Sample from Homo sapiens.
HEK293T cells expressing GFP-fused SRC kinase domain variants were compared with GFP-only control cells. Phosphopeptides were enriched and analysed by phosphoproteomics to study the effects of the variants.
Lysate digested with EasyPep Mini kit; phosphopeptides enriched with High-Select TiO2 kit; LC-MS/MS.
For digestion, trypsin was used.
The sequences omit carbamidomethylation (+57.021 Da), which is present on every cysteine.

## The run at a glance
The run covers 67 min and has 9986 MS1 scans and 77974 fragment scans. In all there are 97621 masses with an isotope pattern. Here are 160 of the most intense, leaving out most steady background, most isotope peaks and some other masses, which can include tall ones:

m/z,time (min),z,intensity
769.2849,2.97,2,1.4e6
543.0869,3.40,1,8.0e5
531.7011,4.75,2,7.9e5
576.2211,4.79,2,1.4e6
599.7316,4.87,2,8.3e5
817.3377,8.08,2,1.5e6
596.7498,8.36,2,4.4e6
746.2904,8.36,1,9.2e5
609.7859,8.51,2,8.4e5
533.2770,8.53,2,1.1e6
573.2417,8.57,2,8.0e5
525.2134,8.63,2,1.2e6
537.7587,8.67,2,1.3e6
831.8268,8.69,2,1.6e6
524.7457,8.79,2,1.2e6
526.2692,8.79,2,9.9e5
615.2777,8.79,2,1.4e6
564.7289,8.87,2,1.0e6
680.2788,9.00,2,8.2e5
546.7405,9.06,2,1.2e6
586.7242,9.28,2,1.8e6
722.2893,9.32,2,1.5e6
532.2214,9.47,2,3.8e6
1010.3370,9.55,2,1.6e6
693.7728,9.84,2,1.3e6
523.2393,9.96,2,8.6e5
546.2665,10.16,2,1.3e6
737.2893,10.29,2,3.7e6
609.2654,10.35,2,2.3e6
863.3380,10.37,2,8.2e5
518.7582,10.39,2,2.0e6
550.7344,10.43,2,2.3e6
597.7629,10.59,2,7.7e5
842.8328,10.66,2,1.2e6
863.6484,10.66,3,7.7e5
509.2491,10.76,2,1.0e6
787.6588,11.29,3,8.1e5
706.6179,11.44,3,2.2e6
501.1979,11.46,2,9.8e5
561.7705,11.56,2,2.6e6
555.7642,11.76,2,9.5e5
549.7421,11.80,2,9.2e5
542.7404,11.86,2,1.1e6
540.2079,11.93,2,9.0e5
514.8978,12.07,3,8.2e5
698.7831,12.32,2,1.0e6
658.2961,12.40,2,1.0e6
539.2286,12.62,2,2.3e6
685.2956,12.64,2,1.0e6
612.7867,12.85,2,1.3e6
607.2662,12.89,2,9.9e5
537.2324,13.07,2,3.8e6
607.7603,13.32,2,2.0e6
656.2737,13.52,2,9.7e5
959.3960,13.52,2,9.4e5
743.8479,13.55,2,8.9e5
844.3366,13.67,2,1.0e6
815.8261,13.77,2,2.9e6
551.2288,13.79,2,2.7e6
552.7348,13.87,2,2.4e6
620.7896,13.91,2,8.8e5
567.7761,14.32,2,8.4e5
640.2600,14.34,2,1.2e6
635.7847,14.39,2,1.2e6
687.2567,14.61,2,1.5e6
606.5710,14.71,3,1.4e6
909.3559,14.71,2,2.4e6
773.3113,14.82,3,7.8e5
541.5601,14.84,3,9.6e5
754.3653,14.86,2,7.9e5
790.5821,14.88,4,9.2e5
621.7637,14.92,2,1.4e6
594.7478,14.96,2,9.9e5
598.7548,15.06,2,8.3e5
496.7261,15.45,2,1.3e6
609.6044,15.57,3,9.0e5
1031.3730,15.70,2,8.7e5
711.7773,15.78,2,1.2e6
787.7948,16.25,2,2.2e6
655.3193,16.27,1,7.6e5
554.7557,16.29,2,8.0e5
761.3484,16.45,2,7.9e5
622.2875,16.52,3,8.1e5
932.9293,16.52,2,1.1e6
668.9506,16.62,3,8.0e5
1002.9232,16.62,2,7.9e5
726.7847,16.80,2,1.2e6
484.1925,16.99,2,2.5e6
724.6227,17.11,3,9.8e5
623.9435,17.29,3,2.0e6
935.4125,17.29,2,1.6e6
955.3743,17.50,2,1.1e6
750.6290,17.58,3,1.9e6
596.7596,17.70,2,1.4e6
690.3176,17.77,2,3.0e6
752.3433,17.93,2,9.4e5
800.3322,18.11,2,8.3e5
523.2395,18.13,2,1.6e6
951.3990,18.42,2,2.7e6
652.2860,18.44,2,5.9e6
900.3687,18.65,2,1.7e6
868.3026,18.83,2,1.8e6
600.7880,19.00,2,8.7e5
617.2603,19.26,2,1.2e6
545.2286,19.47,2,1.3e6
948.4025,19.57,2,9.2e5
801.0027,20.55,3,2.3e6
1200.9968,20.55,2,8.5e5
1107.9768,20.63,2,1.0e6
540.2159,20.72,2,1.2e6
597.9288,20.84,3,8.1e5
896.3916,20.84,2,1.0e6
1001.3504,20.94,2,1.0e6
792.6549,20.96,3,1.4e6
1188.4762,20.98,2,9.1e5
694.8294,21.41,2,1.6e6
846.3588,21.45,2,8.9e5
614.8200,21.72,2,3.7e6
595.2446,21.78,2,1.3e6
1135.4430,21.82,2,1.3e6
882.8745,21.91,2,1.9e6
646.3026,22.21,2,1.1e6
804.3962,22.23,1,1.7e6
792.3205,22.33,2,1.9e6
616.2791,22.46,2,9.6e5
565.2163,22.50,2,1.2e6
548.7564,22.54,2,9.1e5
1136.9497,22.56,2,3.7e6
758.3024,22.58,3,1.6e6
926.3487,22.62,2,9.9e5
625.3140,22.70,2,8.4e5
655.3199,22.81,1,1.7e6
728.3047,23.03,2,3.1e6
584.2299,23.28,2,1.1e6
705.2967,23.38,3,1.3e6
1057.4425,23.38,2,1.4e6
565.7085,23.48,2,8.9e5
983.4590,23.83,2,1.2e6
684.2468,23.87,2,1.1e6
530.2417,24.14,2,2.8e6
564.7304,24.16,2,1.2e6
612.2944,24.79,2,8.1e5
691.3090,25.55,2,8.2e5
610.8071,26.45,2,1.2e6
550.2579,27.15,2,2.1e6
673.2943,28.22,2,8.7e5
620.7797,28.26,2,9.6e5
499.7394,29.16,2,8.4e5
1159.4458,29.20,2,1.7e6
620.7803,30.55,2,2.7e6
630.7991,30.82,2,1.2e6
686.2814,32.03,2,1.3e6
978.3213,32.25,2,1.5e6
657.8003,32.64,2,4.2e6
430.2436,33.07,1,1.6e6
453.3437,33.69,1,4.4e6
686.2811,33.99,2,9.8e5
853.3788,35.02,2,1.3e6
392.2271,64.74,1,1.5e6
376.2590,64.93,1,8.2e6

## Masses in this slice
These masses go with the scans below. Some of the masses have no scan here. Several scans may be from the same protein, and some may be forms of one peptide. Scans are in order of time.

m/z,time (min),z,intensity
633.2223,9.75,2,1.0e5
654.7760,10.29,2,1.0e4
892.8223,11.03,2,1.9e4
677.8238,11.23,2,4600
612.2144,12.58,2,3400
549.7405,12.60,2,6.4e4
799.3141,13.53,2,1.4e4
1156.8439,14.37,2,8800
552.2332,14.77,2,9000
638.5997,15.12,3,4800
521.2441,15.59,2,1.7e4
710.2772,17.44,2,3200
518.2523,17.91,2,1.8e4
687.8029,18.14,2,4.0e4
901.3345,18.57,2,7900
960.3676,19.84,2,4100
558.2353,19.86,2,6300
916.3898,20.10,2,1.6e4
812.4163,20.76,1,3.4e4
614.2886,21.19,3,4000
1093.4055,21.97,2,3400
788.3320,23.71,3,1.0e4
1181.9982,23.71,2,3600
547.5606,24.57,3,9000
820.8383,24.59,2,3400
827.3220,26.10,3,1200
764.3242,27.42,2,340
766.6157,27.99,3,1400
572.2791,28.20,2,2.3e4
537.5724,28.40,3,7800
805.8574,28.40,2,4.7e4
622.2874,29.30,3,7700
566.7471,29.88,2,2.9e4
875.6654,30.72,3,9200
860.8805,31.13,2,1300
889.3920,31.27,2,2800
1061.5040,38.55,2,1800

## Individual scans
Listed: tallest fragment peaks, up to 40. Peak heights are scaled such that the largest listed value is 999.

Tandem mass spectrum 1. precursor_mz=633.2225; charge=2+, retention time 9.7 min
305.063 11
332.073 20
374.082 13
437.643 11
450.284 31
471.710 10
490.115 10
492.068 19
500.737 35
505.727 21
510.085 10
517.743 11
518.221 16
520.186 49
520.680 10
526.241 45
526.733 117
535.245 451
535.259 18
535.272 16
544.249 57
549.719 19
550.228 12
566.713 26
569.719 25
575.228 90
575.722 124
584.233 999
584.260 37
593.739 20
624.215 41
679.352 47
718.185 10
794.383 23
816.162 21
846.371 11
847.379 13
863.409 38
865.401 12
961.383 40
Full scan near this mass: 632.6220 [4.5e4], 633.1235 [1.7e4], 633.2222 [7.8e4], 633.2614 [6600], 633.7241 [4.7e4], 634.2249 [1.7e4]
Fragment matches: 450.28 = y3 +RFK, 679.35 = y5 +ND, 794.38 = y6 +D, 961.38 = y7 +S[+79.9663], 549.72 = y8²⁺ +H, 305.06 = b2 +S[+79.9663]H, 816.16 = b6, 863.41 = y7-H3PO4, 500.74 = y8-H3PO4²⁺, 374.08 = b3-H3PO4, 718.19 = b6-H3PO4, 437.64 = b7-H3PO4²⁺, 584.23 = p-H3PO4²⁺, 624.22 = p-H2O²⁺
Candidate: S[+79.9663]HS[+79.9663]DNDRFK
Conf.: 0.99

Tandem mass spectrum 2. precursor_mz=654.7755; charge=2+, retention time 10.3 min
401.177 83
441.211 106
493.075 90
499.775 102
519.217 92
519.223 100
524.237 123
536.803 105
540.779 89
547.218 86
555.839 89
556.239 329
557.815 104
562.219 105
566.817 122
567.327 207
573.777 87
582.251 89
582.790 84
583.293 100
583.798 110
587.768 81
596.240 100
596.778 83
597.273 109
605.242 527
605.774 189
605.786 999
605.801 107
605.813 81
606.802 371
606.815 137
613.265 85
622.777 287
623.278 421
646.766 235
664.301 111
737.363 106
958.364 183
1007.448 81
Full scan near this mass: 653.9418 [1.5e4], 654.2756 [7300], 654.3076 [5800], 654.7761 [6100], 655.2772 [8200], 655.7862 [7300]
Fragment matches: 664.30 = y6-CH4SO, 605.79 = p-H3PO4²⁺, 622.78 = p-CH4SO²⁺, 623.28 = p-CH4SO²⁺+i
Candidate: KRS[+79.9663]EGFSM[+15.9949]DR
Conf.: 0.30
Alternative assignments: KRSEGFS[+79.9663]M[+15.9949]DR 0.30

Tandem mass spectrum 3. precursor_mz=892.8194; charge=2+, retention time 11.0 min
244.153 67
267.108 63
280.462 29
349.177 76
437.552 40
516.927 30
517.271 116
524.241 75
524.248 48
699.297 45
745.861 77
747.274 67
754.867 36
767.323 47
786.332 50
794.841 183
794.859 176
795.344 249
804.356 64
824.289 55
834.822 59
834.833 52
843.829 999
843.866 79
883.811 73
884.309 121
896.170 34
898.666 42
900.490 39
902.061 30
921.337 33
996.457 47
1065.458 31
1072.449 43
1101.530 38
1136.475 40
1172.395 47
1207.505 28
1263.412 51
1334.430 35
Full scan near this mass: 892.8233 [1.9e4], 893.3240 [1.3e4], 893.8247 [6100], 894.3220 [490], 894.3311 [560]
Fragment matches: 349.18 = y3 +SSR, 517.27 = y5 +PA, 824.29 = y14²⁺, 267.11 = b2 +HE, 524.25 = b5 +VSA, 843.83 = p-H3PO4²⁺, 883.81 = p-H2O²⁺, 884.31 = p-NH3²⁺
Candidate: HEVSAS[+79.9663]TQS[+79.9663]T[+79.9663]PASSR
Conf.: 0.20
Alternative assignments: HEVSAS[+79.9663]T[+79.9663]QST[+79.9663]PASSR 0.10; HEVSAST[+79.9663]QS[+79.9663]T[+79.9663]PASSR 0.05; HEVSAS[+79.9663]T[+79.9663]QS[+79.9663]TPASSR 0.05

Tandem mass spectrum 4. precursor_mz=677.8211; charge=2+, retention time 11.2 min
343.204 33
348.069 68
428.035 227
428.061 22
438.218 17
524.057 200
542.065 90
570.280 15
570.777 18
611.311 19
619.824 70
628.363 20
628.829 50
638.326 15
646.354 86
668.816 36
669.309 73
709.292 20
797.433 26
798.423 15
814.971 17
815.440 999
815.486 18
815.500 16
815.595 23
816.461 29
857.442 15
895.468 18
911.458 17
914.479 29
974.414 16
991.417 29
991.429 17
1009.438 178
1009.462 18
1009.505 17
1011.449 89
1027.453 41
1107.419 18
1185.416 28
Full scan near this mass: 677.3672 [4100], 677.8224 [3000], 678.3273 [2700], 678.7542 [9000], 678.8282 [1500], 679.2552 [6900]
Fragment matches: 646.35 = y6, 1011.45 = y9 +PST[+79.9663], 570.28 = y10²⁺ +K, 709.29 = b6, 611.31 = b6-H3PO4, 991.42 = b9-NH3, 628.83 = p-H3PO4²⁺, 668.82 = p-H2O²⁺, 669.31 = p-NH3²⁺, 570.78 = y10²⁺+i
Candidate: TNKPST[+79.9663]PTTATR
Conf.: 0.55
Alternative assignments: TNKPS[+79.9663]TPTTATR 0.35

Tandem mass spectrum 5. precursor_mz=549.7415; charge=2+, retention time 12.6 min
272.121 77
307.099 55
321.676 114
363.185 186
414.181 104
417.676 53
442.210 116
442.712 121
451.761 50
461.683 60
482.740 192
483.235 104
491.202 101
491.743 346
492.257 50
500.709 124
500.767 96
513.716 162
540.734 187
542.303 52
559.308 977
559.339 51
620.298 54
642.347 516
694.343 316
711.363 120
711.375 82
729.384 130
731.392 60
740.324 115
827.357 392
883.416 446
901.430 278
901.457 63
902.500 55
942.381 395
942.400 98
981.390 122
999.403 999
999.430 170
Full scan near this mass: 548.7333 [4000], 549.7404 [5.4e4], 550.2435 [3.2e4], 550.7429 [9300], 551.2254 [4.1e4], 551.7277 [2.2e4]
Fragment matches: 363.19 = y3 +SEK, 559.31 = y5 +PV, 740.32 = y6 +T[+79.9663], 827.36 = y7 +S, 414.18 = y7²⁺, 942.38 = y8 +D, 999.40 = y9 +G, 272.12 = b3 +VGD, 642.35 = y6-H3PO4, 321.68 = y6-H3PO4²⁺, 729.38 = y7-H3PO4, 901.43 = y9-H3PO4, 981.39 = y9-H2O, 491.20 = y9-H2O²⁺, 540.73 = p-H2O²⁺
Candidate: VGDST[+79.9663]PVSEK
Conf.: 0.99

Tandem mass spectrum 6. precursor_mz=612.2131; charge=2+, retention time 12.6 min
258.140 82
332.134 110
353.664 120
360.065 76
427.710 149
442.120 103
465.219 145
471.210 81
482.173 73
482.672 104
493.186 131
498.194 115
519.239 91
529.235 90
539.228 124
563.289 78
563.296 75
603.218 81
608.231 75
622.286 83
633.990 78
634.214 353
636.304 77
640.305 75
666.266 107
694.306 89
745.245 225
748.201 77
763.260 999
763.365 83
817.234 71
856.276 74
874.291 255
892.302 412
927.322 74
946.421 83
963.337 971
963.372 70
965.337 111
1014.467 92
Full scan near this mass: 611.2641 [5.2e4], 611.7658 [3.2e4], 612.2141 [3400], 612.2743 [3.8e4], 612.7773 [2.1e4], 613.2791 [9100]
Fragment matches: 634.21 = y4, 763.26 = y5 +E, 892.30 = y6 +E, 963.34 = y7 +A, 482.17 = y7²⁺, 745.25 = y5-H2O, 874.29 = y6-H2O
Candidate: EMAEEY[+79.9663]DEK
Conf.: 0.99

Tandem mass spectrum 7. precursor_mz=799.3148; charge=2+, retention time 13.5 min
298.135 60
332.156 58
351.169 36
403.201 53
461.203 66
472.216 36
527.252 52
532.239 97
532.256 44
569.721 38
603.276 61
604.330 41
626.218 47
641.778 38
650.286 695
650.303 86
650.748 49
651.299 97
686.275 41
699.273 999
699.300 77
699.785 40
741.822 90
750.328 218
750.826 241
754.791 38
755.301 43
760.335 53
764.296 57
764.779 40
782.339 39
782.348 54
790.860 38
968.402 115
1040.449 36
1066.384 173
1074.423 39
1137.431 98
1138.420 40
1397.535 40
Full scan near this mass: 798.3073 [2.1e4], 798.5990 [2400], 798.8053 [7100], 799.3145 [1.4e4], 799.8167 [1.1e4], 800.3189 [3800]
Fragment matches: 527.25 = y5, 1066.38 = y10, 1137.43 = y11 +A, 650.75 = y12²⁺ +Y, 1397.54 = y13 +P, 699.27 = y13²⁺, 298.14 = b3 +AEP, 461.20 = b4 +Y, 532.24 = b5 +A, 603.28 = b6 +A, 782.34 = y8-H3PO4, 968.40 = y10-H3PO4, 650.29 = y13-H3PO4²⁺, 754.79 = y14-H2O²⁺, 750.33 = p-H3PO4²⁺, 403.20 = PYAA internal, 750.83 = p-H3PO4²⁺+i
Candidate: AEPYAADEGS[+79.9663]GEGHK
Conf.: 0.99

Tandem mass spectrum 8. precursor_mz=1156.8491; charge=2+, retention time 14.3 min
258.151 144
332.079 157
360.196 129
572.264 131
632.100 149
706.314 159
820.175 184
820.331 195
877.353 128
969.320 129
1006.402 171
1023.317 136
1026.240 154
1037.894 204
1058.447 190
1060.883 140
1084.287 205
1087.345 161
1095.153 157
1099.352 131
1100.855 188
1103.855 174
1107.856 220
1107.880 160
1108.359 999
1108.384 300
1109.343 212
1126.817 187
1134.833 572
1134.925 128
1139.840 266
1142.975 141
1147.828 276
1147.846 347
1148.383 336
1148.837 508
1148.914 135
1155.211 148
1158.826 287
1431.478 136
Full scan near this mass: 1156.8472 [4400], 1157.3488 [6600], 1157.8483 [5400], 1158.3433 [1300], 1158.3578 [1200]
Fragment matches: none
Candidate: no confident match

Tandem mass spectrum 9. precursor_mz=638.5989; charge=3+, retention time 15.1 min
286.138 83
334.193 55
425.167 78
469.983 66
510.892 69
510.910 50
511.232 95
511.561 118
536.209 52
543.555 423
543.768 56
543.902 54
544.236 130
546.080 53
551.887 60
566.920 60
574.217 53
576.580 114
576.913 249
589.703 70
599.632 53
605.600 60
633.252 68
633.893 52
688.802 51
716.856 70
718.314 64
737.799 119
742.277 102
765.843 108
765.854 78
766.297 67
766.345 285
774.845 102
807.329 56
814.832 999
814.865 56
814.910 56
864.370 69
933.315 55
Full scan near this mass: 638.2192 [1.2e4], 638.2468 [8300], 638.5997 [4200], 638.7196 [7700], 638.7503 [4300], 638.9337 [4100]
Fragment matches: 737.80 = y13²⁺, 766.30 = y14²⁺ +G, 814.83 = y15²⁺ +P, 543.56 = y15³⁺, 864.37 = y16²⁺ +V, 576.58 = y16³⁺, 286.14 = b3 +GEV, 334.19 = y6-H3PO4²⁺, 688.80 = y13-H3PO4²⁺, 765.84 = y15-H3PO4²⁺
Candidate: GEVPGGSAHY[+79.9663]GGPS[+79.9663]PEKK
Conf.: 0.75
Alternative assignments: GEVPGGS[+79.9663]AHYGGPS[+79.9663]PEKK 0.10

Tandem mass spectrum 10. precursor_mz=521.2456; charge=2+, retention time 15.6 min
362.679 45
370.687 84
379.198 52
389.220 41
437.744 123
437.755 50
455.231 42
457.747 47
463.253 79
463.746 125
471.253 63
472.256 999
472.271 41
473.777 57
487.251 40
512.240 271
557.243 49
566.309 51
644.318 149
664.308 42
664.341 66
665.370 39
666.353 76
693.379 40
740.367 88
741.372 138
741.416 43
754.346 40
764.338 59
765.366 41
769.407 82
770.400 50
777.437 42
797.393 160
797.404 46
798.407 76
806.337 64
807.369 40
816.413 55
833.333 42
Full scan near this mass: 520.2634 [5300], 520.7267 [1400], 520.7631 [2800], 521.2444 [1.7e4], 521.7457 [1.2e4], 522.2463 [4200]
Fragment matches: 379.20 = y3 +TMK, 664.34 = y5 +RE, 777.44 = y6 +I, 389.22 = y6²⁺, 437.74 = y7²⁺ +P, 764.34 = b6, 666.35 = b6-H3PO4, 797.39 = b7-H3PO4, 472.26 = p-H3PO4²⁺, 512.24 = p-H2O²⁺
Candidate: S[+79.9663]PIRETMK
Conf.: 0.99

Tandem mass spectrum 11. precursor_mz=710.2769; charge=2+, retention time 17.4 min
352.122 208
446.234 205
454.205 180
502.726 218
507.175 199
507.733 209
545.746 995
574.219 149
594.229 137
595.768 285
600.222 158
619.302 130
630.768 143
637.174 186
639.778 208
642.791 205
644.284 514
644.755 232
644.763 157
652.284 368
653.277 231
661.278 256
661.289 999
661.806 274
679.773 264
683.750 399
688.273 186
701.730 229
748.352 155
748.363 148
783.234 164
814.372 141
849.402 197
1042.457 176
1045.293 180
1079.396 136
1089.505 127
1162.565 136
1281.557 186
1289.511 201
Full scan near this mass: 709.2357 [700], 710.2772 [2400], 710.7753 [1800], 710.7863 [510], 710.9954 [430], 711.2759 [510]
Fragment matches: 619.30 = y5, 748.35 = y6 +E, 849.40 = y7 +T, 594.23 = y10²⁺ +GS[+79.9663]N, 644.76 = y11²⁺ +T, 595.77 = y11-H3PO4²⁺, 574.22 = b6-H3PO4, 783.23 = b7-H2O, 661.29 = p-H3PO4²⁺
Candidate: MTGS[+79.9663]NTEEIDSR
Conf.: 0.80
Alternative assignments: MT[+79.9663]GSNTEEIDSR 0.05

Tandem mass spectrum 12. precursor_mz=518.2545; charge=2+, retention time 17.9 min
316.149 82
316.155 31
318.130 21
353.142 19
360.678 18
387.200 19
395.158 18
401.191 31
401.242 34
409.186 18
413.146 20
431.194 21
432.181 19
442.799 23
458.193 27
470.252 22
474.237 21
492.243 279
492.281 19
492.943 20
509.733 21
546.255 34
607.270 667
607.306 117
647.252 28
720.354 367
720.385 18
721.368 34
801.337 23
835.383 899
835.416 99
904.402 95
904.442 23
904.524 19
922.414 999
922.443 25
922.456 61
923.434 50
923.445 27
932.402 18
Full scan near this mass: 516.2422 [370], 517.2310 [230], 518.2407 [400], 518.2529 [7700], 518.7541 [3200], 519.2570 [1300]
Fragment matches: 492.24 = y4, 607.27 = y5 +D, 720.35 = y6 +L, 360.68 = y6²⁺, 835.38 = y7 +D, 922.41 = y8 +S, 316.15 = b3 +LSD, 387.20 = y3-H2O, 474.24 = y4-H2O, 409.19 = y7-H2O²⁺, 904.40 = y8-H2O, 318.13 = SET internal
Candidate: LSDLDSETR
Conf.: 0.99

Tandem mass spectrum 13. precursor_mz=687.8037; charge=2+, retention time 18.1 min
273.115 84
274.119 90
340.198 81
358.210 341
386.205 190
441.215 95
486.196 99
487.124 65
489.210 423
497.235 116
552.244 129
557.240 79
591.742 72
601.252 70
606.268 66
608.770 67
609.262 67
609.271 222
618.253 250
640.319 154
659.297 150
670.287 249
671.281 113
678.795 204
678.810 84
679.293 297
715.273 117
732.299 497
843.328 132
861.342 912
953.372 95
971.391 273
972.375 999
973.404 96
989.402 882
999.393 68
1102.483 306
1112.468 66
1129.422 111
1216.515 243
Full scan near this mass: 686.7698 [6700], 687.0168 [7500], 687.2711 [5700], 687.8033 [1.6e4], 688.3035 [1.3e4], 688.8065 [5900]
Fragment matches: 489.21 = y3 +Y[+79.9663]VK, 618.25 = y4 +E, 732.30 = y5 +N, 861.34 = y6 +E, 989.40 = y7 +Q, 1102.48 = y8 +I, 1216.52 = y9 +N, 608.77 = y9²⁺, 659.30 = y10²⁺ +T, 273.12 = b3 +GTN, 386.21 = b4 +I, 1129.42 = b9, 715.27 = y5-NH3, 843.33 = y6-H2O, 971.39 = y7-H2O, 972.38 = y7-NH3, 486.20 = y7-H2O²⁺, 497.24 = b5-NH3, 358.21 = a4, 678.80 = p-H2O²⁺, 679.29 = p-NH3²⁺, 487.12 = NEY[+79.9663] internal
Candidate: GTNIQENEY[+79.9663]VK
Conf.: 0.99

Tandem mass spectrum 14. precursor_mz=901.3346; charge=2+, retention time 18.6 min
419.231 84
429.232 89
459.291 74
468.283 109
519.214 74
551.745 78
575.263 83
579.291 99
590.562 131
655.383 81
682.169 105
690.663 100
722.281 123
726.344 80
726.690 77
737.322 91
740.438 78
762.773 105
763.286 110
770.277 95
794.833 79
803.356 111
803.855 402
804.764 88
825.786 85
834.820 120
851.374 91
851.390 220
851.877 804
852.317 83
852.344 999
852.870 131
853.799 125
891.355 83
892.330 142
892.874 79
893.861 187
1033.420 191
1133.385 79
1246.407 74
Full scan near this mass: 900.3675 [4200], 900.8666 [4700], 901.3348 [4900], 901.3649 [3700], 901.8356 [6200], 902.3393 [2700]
Fragment matches: 762.77 = y12²⁺, 1246.41 = b10, 1033.42 = b9-H3PO4, 852.34 = p-H3PO4²⁺, 892.33 = p-H2O²⁺
Candidate: YNLDAS[+79.9663]EEEDS[+79.9663]NKK
Conf.: 0.50
Alternative assignments: Y[+79.9663]NLDASEEEDS[+79.9663]NKK 0.05

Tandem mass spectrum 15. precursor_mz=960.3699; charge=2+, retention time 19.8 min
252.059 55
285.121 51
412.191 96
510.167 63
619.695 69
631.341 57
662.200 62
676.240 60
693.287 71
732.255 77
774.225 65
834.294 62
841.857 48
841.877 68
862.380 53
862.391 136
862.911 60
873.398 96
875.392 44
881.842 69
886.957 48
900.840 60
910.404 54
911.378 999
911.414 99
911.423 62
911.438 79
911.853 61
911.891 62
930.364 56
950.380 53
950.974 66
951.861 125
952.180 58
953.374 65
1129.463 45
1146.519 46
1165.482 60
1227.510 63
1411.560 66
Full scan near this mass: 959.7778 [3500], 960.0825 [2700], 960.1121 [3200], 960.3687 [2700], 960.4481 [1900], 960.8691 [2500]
Fragment matches: 693.29 = y6, 1146.52 = y10, 510.17 = b4, 774.23 = b6 +PS[+79.9663], 412.19 = b4-H3PO4, 676.24 = b6-H3PO4, 1129.46 = b10-H3PO4, 911.38 = p-H3PO4²⁺, 951.86 = p-NH3²⁺
Candidate: AS[+79.9663]RDPS[+79.9663]PIQDGNEDMK
Conf.: 0.60

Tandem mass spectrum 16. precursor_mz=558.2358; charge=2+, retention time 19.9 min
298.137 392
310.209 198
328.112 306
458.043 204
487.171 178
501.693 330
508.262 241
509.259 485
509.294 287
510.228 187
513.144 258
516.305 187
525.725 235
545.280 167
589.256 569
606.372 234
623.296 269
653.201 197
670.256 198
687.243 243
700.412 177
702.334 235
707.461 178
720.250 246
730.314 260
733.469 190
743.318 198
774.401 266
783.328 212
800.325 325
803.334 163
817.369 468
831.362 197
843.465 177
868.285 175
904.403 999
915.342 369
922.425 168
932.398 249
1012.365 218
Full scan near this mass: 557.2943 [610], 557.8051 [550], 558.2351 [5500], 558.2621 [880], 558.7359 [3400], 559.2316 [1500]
Against scan 12, this peptide measures about 79.96 Da heavier. Moved by the same mass: scan 12's y5 to 687.24, y6 to 800.33, y7 to 915.34.
Fragment matches: 687.24 = y5, 800.33 = y6 +L, 915.34 = y7 +D, 501.69 = y8²⁺ +S, 589.26 = y5-H3PO4, 702.33 = y6-H3PO4, 817.37 = y7-H3PO4, 904.40 = y8-H3PO4, 298.14 = b3-H2O
Candidate: LSDLDS[+79.9663]ETR
Conf.: 0.80
Alternative assignments: LSDLDSET[+79.9663]R 0.20

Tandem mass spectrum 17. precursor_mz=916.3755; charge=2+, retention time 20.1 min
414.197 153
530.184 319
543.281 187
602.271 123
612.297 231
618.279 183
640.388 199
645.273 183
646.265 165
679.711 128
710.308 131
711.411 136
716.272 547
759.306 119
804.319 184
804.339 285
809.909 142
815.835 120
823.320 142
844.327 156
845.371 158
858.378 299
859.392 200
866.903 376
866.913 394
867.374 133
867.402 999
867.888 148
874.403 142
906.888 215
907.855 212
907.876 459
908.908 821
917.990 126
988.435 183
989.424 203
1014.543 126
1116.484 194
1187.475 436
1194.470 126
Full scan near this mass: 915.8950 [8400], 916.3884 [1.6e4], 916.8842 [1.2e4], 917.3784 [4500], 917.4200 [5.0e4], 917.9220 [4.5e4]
Fragment matches: 530.18 = y4, 716.27 = y5 +W, 844.33 = y6 +Q, 1187.48 = y9 +SQQ, 823.32 = y13²⁺, 645.27 = b6, 988.44 = b9 +SQQ, 1116.48 = b10 +Q, 618.28 = y5-H3PO4, 874.40 = y7-H3PO4, 867.37 = p-H3PO4²⁺, 907.86 = p-NH3²⁺
Candidate: VSEEAESQQQWDTS[+79.9663]K
Conf.: 0.70
Alternative assignments: VSEEAESQQQWDT[+79.9663]SK 0.20

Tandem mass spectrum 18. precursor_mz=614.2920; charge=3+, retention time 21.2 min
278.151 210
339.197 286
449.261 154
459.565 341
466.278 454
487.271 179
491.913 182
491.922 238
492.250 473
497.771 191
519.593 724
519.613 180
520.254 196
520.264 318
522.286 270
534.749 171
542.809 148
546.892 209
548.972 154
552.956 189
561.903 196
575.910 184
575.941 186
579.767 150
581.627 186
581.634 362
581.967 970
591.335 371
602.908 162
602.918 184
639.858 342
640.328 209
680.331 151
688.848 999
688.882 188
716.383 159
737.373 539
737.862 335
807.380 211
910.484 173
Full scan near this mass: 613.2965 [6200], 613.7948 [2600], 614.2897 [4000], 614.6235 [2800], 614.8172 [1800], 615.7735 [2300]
Fragment matches: 466.28 = y4, 640.33 = y11²⁺, 688.85 = y12²⁺ +P, 737.37 = y13²⁺ +P, 491.91 = y13³⁺, 534.75 = y9-NH3²⁺, 542.81 = y10-H3PO4²⁺, 591.34 = y11-H3PO4²⁺, 639.86 = y12-H3PO4²⁺, 680.33 = y12-NH3²⁺, 581.63 = p-H3PO4³⁺
Candidate: S[+79.9663]VTPPPPPRGQT[+79.9663]PPPR
Conf.: 0.65
Alternative assignments: SVT[+79.9663]PPPPPRGQT[+79.9663]PPPR 0.25

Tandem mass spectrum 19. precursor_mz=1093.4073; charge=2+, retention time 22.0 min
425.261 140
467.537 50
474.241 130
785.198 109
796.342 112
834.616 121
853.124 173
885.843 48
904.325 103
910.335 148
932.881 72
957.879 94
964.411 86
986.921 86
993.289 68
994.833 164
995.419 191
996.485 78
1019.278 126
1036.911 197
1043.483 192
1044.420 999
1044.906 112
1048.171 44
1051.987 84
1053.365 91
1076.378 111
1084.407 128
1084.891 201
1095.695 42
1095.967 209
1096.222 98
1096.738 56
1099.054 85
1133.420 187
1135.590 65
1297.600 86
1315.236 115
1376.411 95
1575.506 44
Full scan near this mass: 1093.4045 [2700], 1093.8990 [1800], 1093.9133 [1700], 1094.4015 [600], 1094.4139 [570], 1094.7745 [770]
Fragment matches: 425.26 = y3 +LHR, 1053.37 = y8, 904.33 = b7, 1133.42 = b10 +SAA, 1575.51 = b13 +CS[+79.9663]D, 1297.60 = y12-H3PO4, 964.41 = b9-H3PO4, 1044.42 = p-H3PO4²⁺, 1084.41 = p-H2O²⁺, 1084.89 = p-NH3²⁺
Candidate: HQQDS[+79.9663]DLSAACS[+79.9663]DADLHR
Conf.: 0.85

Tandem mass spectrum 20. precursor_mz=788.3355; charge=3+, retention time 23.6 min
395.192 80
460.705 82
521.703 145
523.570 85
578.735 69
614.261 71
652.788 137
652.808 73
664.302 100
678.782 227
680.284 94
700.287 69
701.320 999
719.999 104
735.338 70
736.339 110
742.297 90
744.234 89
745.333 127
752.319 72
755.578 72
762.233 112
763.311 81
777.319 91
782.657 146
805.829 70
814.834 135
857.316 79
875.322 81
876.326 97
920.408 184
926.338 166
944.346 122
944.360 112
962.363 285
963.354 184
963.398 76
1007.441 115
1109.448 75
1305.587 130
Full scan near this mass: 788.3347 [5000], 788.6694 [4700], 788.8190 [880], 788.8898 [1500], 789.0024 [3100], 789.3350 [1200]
Fragment matches: 664.30 = y5, 735.34 = y6 +A, 920.41 = y8 +GQ, 460.71 = y8²⁺, 1007.44 = y9 +S, 652.79 = y12²⁺ +PAE, 701.32 = y13²⁺ +P, 762.23 = b6, 875.32 = b7 +I, 962.36 = b8 +S, 578.74 = b10²⁺ +PP, 614.26 = b11²⁺ +A, 678.78 = b12²⁺ +E, 814.83 = b15²⁺ +SGQ, 744.23 = b6-H2O, 857.32 = b7-H2O, 944.35 = b8-H2O, 521.70 = b9-NH3²⁺, 742.30 = b14-NH3²⁺, 805.83 = b15-H2O²⁺, 782.66 = p-NH3³⁺, 395.19 = PPAE internal
Candidate: EQS[+79.9663]HAEISPPAESGQAVEECK
Conf.: 0.99

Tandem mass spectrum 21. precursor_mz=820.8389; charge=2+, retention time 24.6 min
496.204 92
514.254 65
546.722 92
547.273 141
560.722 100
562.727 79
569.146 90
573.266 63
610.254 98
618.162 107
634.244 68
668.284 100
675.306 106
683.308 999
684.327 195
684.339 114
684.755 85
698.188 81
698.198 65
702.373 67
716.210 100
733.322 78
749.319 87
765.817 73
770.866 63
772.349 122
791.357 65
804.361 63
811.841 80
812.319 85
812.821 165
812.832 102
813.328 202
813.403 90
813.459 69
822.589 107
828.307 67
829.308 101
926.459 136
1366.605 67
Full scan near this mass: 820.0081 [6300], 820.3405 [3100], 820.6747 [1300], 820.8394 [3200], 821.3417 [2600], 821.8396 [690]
Fragment matches: 547.27 = y5, 684.33 = y6 +H, 926.46 = y8 +LE, 683.31 = y11²⁺ +PY[+79.9663]V, 828.31 = b6, 812.32 = p-NH3²⁺, 812.82 = p-NH3²⁺+i, 813.33 = p-NH3²⁺+2i
Candidate: CDPY[+79.9663]VLEHGDEVK
Conf.: 0.90

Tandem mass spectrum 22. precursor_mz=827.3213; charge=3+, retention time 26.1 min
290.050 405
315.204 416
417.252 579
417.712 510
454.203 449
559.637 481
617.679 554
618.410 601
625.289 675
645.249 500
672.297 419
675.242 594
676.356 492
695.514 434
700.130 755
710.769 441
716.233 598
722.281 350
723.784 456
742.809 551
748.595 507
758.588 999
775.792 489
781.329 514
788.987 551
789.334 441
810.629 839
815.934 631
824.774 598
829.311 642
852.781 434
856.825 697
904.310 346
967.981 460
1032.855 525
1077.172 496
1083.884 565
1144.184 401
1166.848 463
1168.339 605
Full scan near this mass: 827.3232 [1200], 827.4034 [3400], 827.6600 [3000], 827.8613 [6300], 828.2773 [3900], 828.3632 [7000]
Fragment matches: none
Candidate: no confident match

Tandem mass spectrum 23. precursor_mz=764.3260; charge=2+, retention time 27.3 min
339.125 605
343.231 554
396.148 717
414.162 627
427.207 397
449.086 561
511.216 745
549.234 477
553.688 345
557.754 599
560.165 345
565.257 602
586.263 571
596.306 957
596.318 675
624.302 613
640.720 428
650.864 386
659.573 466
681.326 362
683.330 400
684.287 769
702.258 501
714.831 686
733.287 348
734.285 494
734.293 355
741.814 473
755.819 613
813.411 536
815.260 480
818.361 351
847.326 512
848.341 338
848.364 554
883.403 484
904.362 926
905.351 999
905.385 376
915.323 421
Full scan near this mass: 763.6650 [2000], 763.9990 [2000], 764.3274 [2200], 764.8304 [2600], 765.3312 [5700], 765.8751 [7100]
Fragment matches: 733.29 = y5, 847.33 = y6 +N, 904.36 = y7 +G, 557.75 = y9²⁺ +PL, 586.26 = y10²⁺ +G, 414.16 = b5, 511.22 = b6 +P, 624.30 = b7 +L, 681.33 = b8 +G, 549.23 = y9-NH3²⁺, 339.13 = b4-H2O, 396.15 = b5-H2O, 596.31 = a7, 755.82 = p-NH3²⁺
Candidate: [-17.0265]-QTGSGPLGNSY[+79.9663]VER
Conf.: 0.85

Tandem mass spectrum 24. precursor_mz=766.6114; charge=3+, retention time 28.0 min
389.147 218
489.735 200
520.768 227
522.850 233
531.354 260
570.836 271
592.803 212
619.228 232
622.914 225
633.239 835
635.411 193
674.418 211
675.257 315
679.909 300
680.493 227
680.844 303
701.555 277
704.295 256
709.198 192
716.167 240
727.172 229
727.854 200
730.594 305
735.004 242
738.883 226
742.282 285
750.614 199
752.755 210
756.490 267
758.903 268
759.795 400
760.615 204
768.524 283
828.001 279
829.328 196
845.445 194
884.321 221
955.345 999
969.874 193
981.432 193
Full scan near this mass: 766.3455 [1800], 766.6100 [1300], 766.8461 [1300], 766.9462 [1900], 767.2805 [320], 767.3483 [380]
Fragment matches: 633.24 = y5, 955.35 = y15²⁺, 389.15 = b3 +MEQ, 760.62 = p-H2O³⁺
Candidate: MEQPFYHDDSY[+79.9663]TATGY[+79.9663]GR
Conf.: 0.35
Alternative assignments: MEQPFY[+79.9663]HDDSYTATGY[+79.9663]GR 0.15

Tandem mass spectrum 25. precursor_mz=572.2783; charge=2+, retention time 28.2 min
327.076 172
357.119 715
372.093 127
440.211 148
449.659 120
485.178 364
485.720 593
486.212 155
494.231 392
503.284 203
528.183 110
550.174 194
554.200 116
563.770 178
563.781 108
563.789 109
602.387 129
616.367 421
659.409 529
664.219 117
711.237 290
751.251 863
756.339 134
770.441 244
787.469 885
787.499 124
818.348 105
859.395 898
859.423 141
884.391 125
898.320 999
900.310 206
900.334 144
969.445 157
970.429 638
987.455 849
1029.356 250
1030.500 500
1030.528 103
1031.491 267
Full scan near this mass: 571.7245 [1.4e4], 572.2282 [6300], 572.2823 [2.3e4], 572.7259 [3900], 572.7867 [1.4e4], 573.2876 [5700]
Fragment matches: 503.28 = y4, 616.37 = y5 +L, 859.40 = y6 +Y[+79.9663], 987.46 = y7 +Q, 494.23 = y7²⁺, 528.18 = b4, 969.45 = y7-H2O, 970.43 = y7-NH3, 485.72 = y7-NH3²⁺, 485.18 = QY[+79.9663]L internal
Candidate: GVQY[+79.9663]LNEIK
Conf.: 0.99

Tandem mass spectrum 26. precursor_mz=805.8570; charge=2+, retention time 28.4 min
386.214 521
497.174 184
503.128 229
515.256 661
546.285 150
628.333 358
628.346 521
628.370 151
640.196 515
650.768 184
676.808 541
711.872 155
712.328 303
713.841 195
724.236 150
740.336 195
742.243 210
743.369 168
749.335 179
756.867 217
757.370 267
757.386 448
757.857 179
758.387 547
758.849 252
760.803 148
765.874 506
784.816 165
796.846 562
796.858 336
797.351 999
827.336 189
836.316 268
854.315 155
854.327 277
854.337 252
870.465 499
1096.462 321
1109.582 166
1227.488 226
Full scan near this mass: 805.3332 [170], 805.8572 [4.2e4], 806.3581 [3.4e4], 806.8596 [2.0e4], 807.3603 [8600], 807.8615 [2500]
Fragment matches: 386.21 = y3 +PNR, 515.26 = y4 +E, 628.35 = y5 +L, 757.39 = y6 +E, 870.47 = y7 +I, 740.34 = y12²⁺, 503.13 = b4, 640.20 = b5 +H, 854.33 = b7 +TI, 1096.46 = b9 +EL, 546.29 = y9-NH3²⁺, 836.32 = b7-H2O, 756.87 = p-H3PO4²⁺, 796.85 = p-H2O²⁺, 797.35 = p-NH3²⁺, 757.37 = p-H3PO4²⁺+i
Candidate: MGAY[+79.9663]HTIELEPNR
Conf.: 0.99

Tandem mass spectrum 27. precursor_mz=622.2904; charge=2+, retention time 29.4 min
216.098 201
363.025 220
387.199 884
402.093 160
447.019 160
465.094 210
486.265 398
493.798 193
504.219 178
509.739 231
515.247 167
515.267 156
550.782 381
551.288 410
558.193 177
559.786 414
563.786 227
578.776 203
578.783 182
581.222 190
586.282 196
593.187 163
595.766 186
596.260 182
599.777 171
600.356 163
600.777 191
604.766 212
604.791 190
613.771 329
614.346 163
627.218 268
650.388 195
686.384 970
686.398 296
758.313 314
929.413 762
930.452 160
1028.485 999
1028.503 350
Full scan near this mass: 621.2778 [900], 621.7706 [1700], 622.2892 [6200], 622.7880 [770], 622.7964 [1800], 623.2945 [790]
Fragment matches: 387.20 = y3 +PDR, 486.27 = y4 +V, 686.38 = y6 +SL, 929.41 = y7 +Y[+79.9663], 1028.49 = y8 +V, 578.78 = y9²⁺ +Q, 216.10 = b2 +SQ, 558.19 = b4 +VY[+79.9663], 758.31 = b6 +SL, 627.22 = b5-H2O, 613.77 = p-NH3²⁺
Candidate: SQVY[+79.9663]SLVPDR
Conf.: 0.99

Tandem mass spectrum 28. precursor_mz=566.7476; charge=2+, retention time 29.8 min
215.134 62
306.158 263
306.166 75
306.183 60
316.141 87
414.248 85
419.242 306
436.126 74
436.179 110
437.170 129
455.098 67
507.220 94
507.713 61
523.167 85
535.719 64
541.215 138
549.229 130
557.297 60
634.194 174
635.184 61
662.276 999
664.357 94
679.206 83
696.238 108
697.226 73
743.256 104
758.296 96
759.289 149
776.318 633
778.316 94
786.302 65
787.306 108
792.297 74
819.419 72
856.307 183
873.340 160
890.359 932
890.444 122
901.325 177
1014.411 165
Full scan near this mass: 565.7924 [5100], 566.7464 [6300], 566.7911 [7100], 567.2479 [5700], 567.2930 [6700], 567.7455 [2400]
Fragment matches: 306.16 = y2 +MR, 419.24 = y3 +I, 662.28 = y4 +Y[+79.9663], 776.32 = y5 +N, 890.36 = y6 +N, 759.29 = y5-NH3, 873.34 = y6-NH3, 437.17 = y6-NH3²⁺, 696.24 = b5-H2O, 697.23 = b5-NH3
Candidate: ELNNY[+79.9663]IMR
Conf.: 0.99

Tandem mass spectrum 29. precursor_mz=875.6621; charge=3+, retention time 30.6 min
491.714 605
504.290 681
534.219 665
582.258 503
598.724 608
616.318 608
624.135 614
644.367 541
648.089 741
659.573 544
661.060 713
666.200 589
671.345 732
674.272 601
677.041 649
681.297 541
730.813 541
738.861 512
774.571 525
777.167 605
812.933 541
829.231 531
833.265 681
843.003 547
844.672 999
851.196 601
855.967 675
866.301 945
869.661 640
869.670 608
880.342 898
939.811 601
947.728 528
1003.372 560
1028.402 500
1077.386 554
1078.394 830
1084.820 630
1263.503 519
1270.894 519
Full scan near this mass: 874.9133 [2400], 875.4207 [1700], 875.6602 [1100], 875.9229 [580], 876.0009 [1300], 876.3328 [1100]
Fragment matches: 866.30 = y6, 1077.39 = y16²⁺, 880.34 = b14²⁺, 843.00 = p-H3PO4³⁺, 869.66 = p-H2O³⁺
Candidate: ENVEY[+79.9663]IEREESDGEY[+79.9663]DEFGR
Conf.: 0.35
Alternative assignments: ENVEYIEREES[+79.9663]DGEY[+79.9663]DEFGR 0.20

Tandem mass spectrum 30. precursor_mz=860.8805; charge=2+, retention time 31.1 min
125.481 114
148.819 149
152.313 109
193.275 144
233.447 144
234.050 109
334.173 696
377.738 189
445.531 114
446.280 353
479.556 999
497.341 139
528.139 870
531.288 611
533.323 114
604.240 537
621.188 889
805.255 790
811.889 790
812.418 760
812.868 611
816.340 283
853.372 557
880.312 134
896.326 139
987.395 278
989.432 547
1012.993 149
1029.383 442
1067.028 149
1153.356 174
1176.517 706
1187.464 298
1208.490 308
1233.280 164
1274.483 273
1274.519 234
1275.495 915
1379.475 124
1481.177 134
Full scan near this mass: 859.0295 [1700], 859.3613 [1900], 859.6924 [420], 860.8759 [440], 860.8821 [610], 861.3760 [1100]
Fragment matches: 531.29 = y5, 1029.38 = y9, 1187.46 = y11 +TG, 1274.48 = y12 +S, 334.17 = b3 +YGL, 1176.52 = y12-H3PO4, 811.89 = p-H3PO4²⁺
Candidate: YGLISTGSDS[+79.9663]ESPATR
Conf.: 0.60
Alternative assignments: YGLISTGS[+79.9663]DSESPATR 0.20; YGLIST[+79.9663]GSDSESPATR 0.05

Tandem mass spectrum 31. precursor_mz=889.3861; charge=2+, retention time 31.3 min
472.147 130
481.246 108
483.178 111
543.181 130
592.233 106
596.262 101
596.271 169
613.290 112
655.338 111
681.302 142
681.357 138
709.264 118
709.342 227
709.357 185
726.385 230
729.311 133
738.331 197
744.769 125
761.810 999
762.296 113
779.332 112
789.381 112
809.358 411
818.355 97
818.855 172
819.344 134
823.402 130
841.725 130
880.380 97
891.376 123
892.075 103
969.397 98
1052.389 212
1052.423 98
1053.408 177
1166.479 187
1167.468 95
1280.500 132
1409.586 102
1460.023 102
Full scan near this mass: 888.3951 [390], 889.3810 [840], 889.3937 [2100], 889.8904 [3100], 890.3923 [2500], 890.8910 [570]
Fragment matches: 681.30 = y5, 738.33 = y6 +G, 809.36 = y7 +A, 1052.39 = y8 +Y[+79.9663], 1280.50 = y10 +DI, 761.81 = y13²⁺ +NGA, 818.36 = y14²⁺ +L, 613.29 = b7, 726.39 = b8 +I, 969.40 = b9 +Y[+79.9663], 481.25 = b6-NH3, 596.27 = b7-NH3, 709.36 = b8-NH3, 880.38 = p-H2O²⁺, 472.15 = DIY[+79.9663] internal, 543.18 = ADIY[+79.9663] internal, 818.86 = y14²⁺+i
Candidate: AALNGADIY[+79.9663]AGCCTLK
Conf.: 0.99

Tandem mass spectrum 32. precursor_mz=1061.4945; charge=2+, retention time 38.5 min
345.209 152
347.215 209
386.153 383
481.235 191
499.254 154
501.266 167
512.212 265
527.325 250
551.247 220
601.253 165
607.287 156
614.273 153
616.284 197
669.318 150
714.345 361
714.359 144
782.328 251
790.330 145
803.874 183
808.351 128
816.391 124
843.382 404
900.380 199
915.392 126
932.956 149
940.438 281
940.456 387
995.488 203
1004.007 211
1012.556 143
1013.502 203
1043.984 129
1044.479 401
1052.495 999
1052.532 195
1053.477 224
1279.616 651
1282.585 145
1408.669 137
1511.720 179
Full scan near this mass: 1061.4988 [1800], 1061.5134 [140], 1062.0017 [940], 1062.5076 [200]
Fragment matches: 345.21 = y3 +PTK, 512.21 = y4 +S[+79.9663], 1279.62 = y11, 1408.67 = y12 +E, 932.96 = y16²⁺, 499.25 = b4, 714.35 = b6 +NT, 843.38 = b7 +E, 940.44 = b8 +P, 527.33 = y5-H3PO4, 607.29 = y5-H2O, 803.87 = y14-NH3²⁺, 481.24 = b4-H2O, 1052.50 = p-H2O²⁺
Candidate: QEQINTEPLEDTVLS[+79.9663]PTK
Conf.: 0.85

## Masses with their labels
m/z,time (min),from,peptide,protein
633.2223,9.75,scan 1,S[+79.9663]HS[+79.9663]DNDRFK,SRSF10
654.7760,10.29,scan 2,KRS[+79.9663]EGFSM[+15.9949]DR (only a guess),"HDGFL2, if the peptide is right"
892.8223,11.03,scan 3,HEVSAS[+79.9663]TQS[+79.9663]T[+79.9663]PASSR (only a guess),"SPTBN1, if the peptide is right"
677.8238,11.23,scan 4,TNKPST[+79.9663]PTTATR (site uncertain),SPAST
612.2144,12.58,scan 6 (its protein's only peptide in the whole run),EMAEEY[+79.9663]DEK,DPCD (rests on one peptide)
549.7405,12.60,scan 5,VGDST[+79.9663]PVSEK,GORASP2
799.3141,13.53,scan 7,AEPYAADEGS[+79.9663]GEGHK,USP47
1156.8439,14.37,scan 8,unlabelled,-
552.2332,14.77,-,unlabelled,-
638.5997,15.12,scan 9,GEVPGGSAHY[+79.9663]GGPS[+79.9663]PEKK (site uncertain),RECQL5
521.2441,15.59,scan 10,S[+79.9663]PIRETMK,CPAP
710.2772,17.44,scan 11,MTGS[+79.9663]NTEEIDSR (site uncertain),OXR1
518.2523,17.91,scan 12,LSDLDSETR,NUDC
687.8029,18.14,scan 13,GTNIQENEY[+79.9663]VK,PELO
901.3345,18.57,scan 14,YNLDAS[+79.9663]EEEDS[+79.9663]NKK (uncertain),"ZRANB2, if the peptide is right"
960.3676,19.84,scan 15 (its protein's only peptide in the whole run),AS[+79.9663]RDPS[+79.9663]PIQDGNEDMK (uncertain),"CAMK4, if the peptide is right (rests on one peptide)"
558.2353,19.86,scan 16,LSDLDS[+79.9663]ETR (site uncertain),NUDC
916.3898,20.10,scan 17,VSEEAESQQQWDTS[+79.9663]K (site uncertain),SPTBN1
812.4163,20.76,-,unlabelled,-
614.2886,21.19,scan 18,S[+79.9663]VTPPPPPRGQT[+79.9663]PPPR (site uncertain),LATS1
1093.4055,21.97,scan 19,HQQDS[+79.9663]DLSAACS[+79.9663]DADLHR,USP42
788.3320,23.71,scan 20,EQS[+79.9663]HAEISPPAESGQAVEECK,AKAP12
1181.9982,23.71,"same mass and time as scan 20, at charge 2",EQS[+79.9663]HAEISPPAESGQAVEECK,AKAP12
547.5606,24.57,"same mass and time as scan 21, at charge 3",CDPY[+79.9663]VLEHGDEVK,AGGF1
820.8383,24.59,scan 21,CDPY[+79.9663]VLEHGDEVK,AGGF1
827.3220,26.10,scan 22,unlabelled,-
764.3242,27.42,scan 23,[-17.0265]-QTGSGPLGNSY[+79.9663]VER,DAXX
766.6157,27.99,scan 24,MEQPFYHDDSY[+79.9663]TATGY[+79.9663]GR (only a guess),"JUNB, if the peptide is right"
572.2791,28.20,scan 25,GVQY[+79.9663]LNEIK,EEF2
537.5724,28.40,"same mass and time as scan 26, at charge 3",MGAY[+79.9663]HTIELEPNR,PELO
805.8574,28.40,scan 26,MGAY[+79.9663]HTIELEPNR,PELO
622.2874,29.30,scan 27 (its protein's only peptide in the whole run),SQVY[+79.9663]SLVPDR,WHR1 (rests on one peptide)
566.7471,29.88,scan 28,ELNNY[+79.9663]IMR,NOP58
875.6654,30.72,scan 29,ENVEY[+79.9663]IEREESDGEY[+79.9663]DEFGR (only a guess),"ZRANB2, if the peptide is right"
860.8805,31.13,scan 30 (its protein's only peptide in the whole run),YGLISTGSDS[+79.9663]ESPATR (uncertain),"CUX2, if the peptide is right (rests on one peptide)"
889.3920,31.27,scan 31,AALNGADIY[+79.9663]AGCCTLK,HNRNPLL
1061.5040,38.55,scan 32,QEQINTEPLEDTVLS[+79.9663]PTK,POLR1G

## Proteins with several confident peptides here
- Scans 13 and 26: 2 peptides of Protein pelota homolog (PELO, Q9BRX2). These scans cover residues 85-108 of its 385 residues.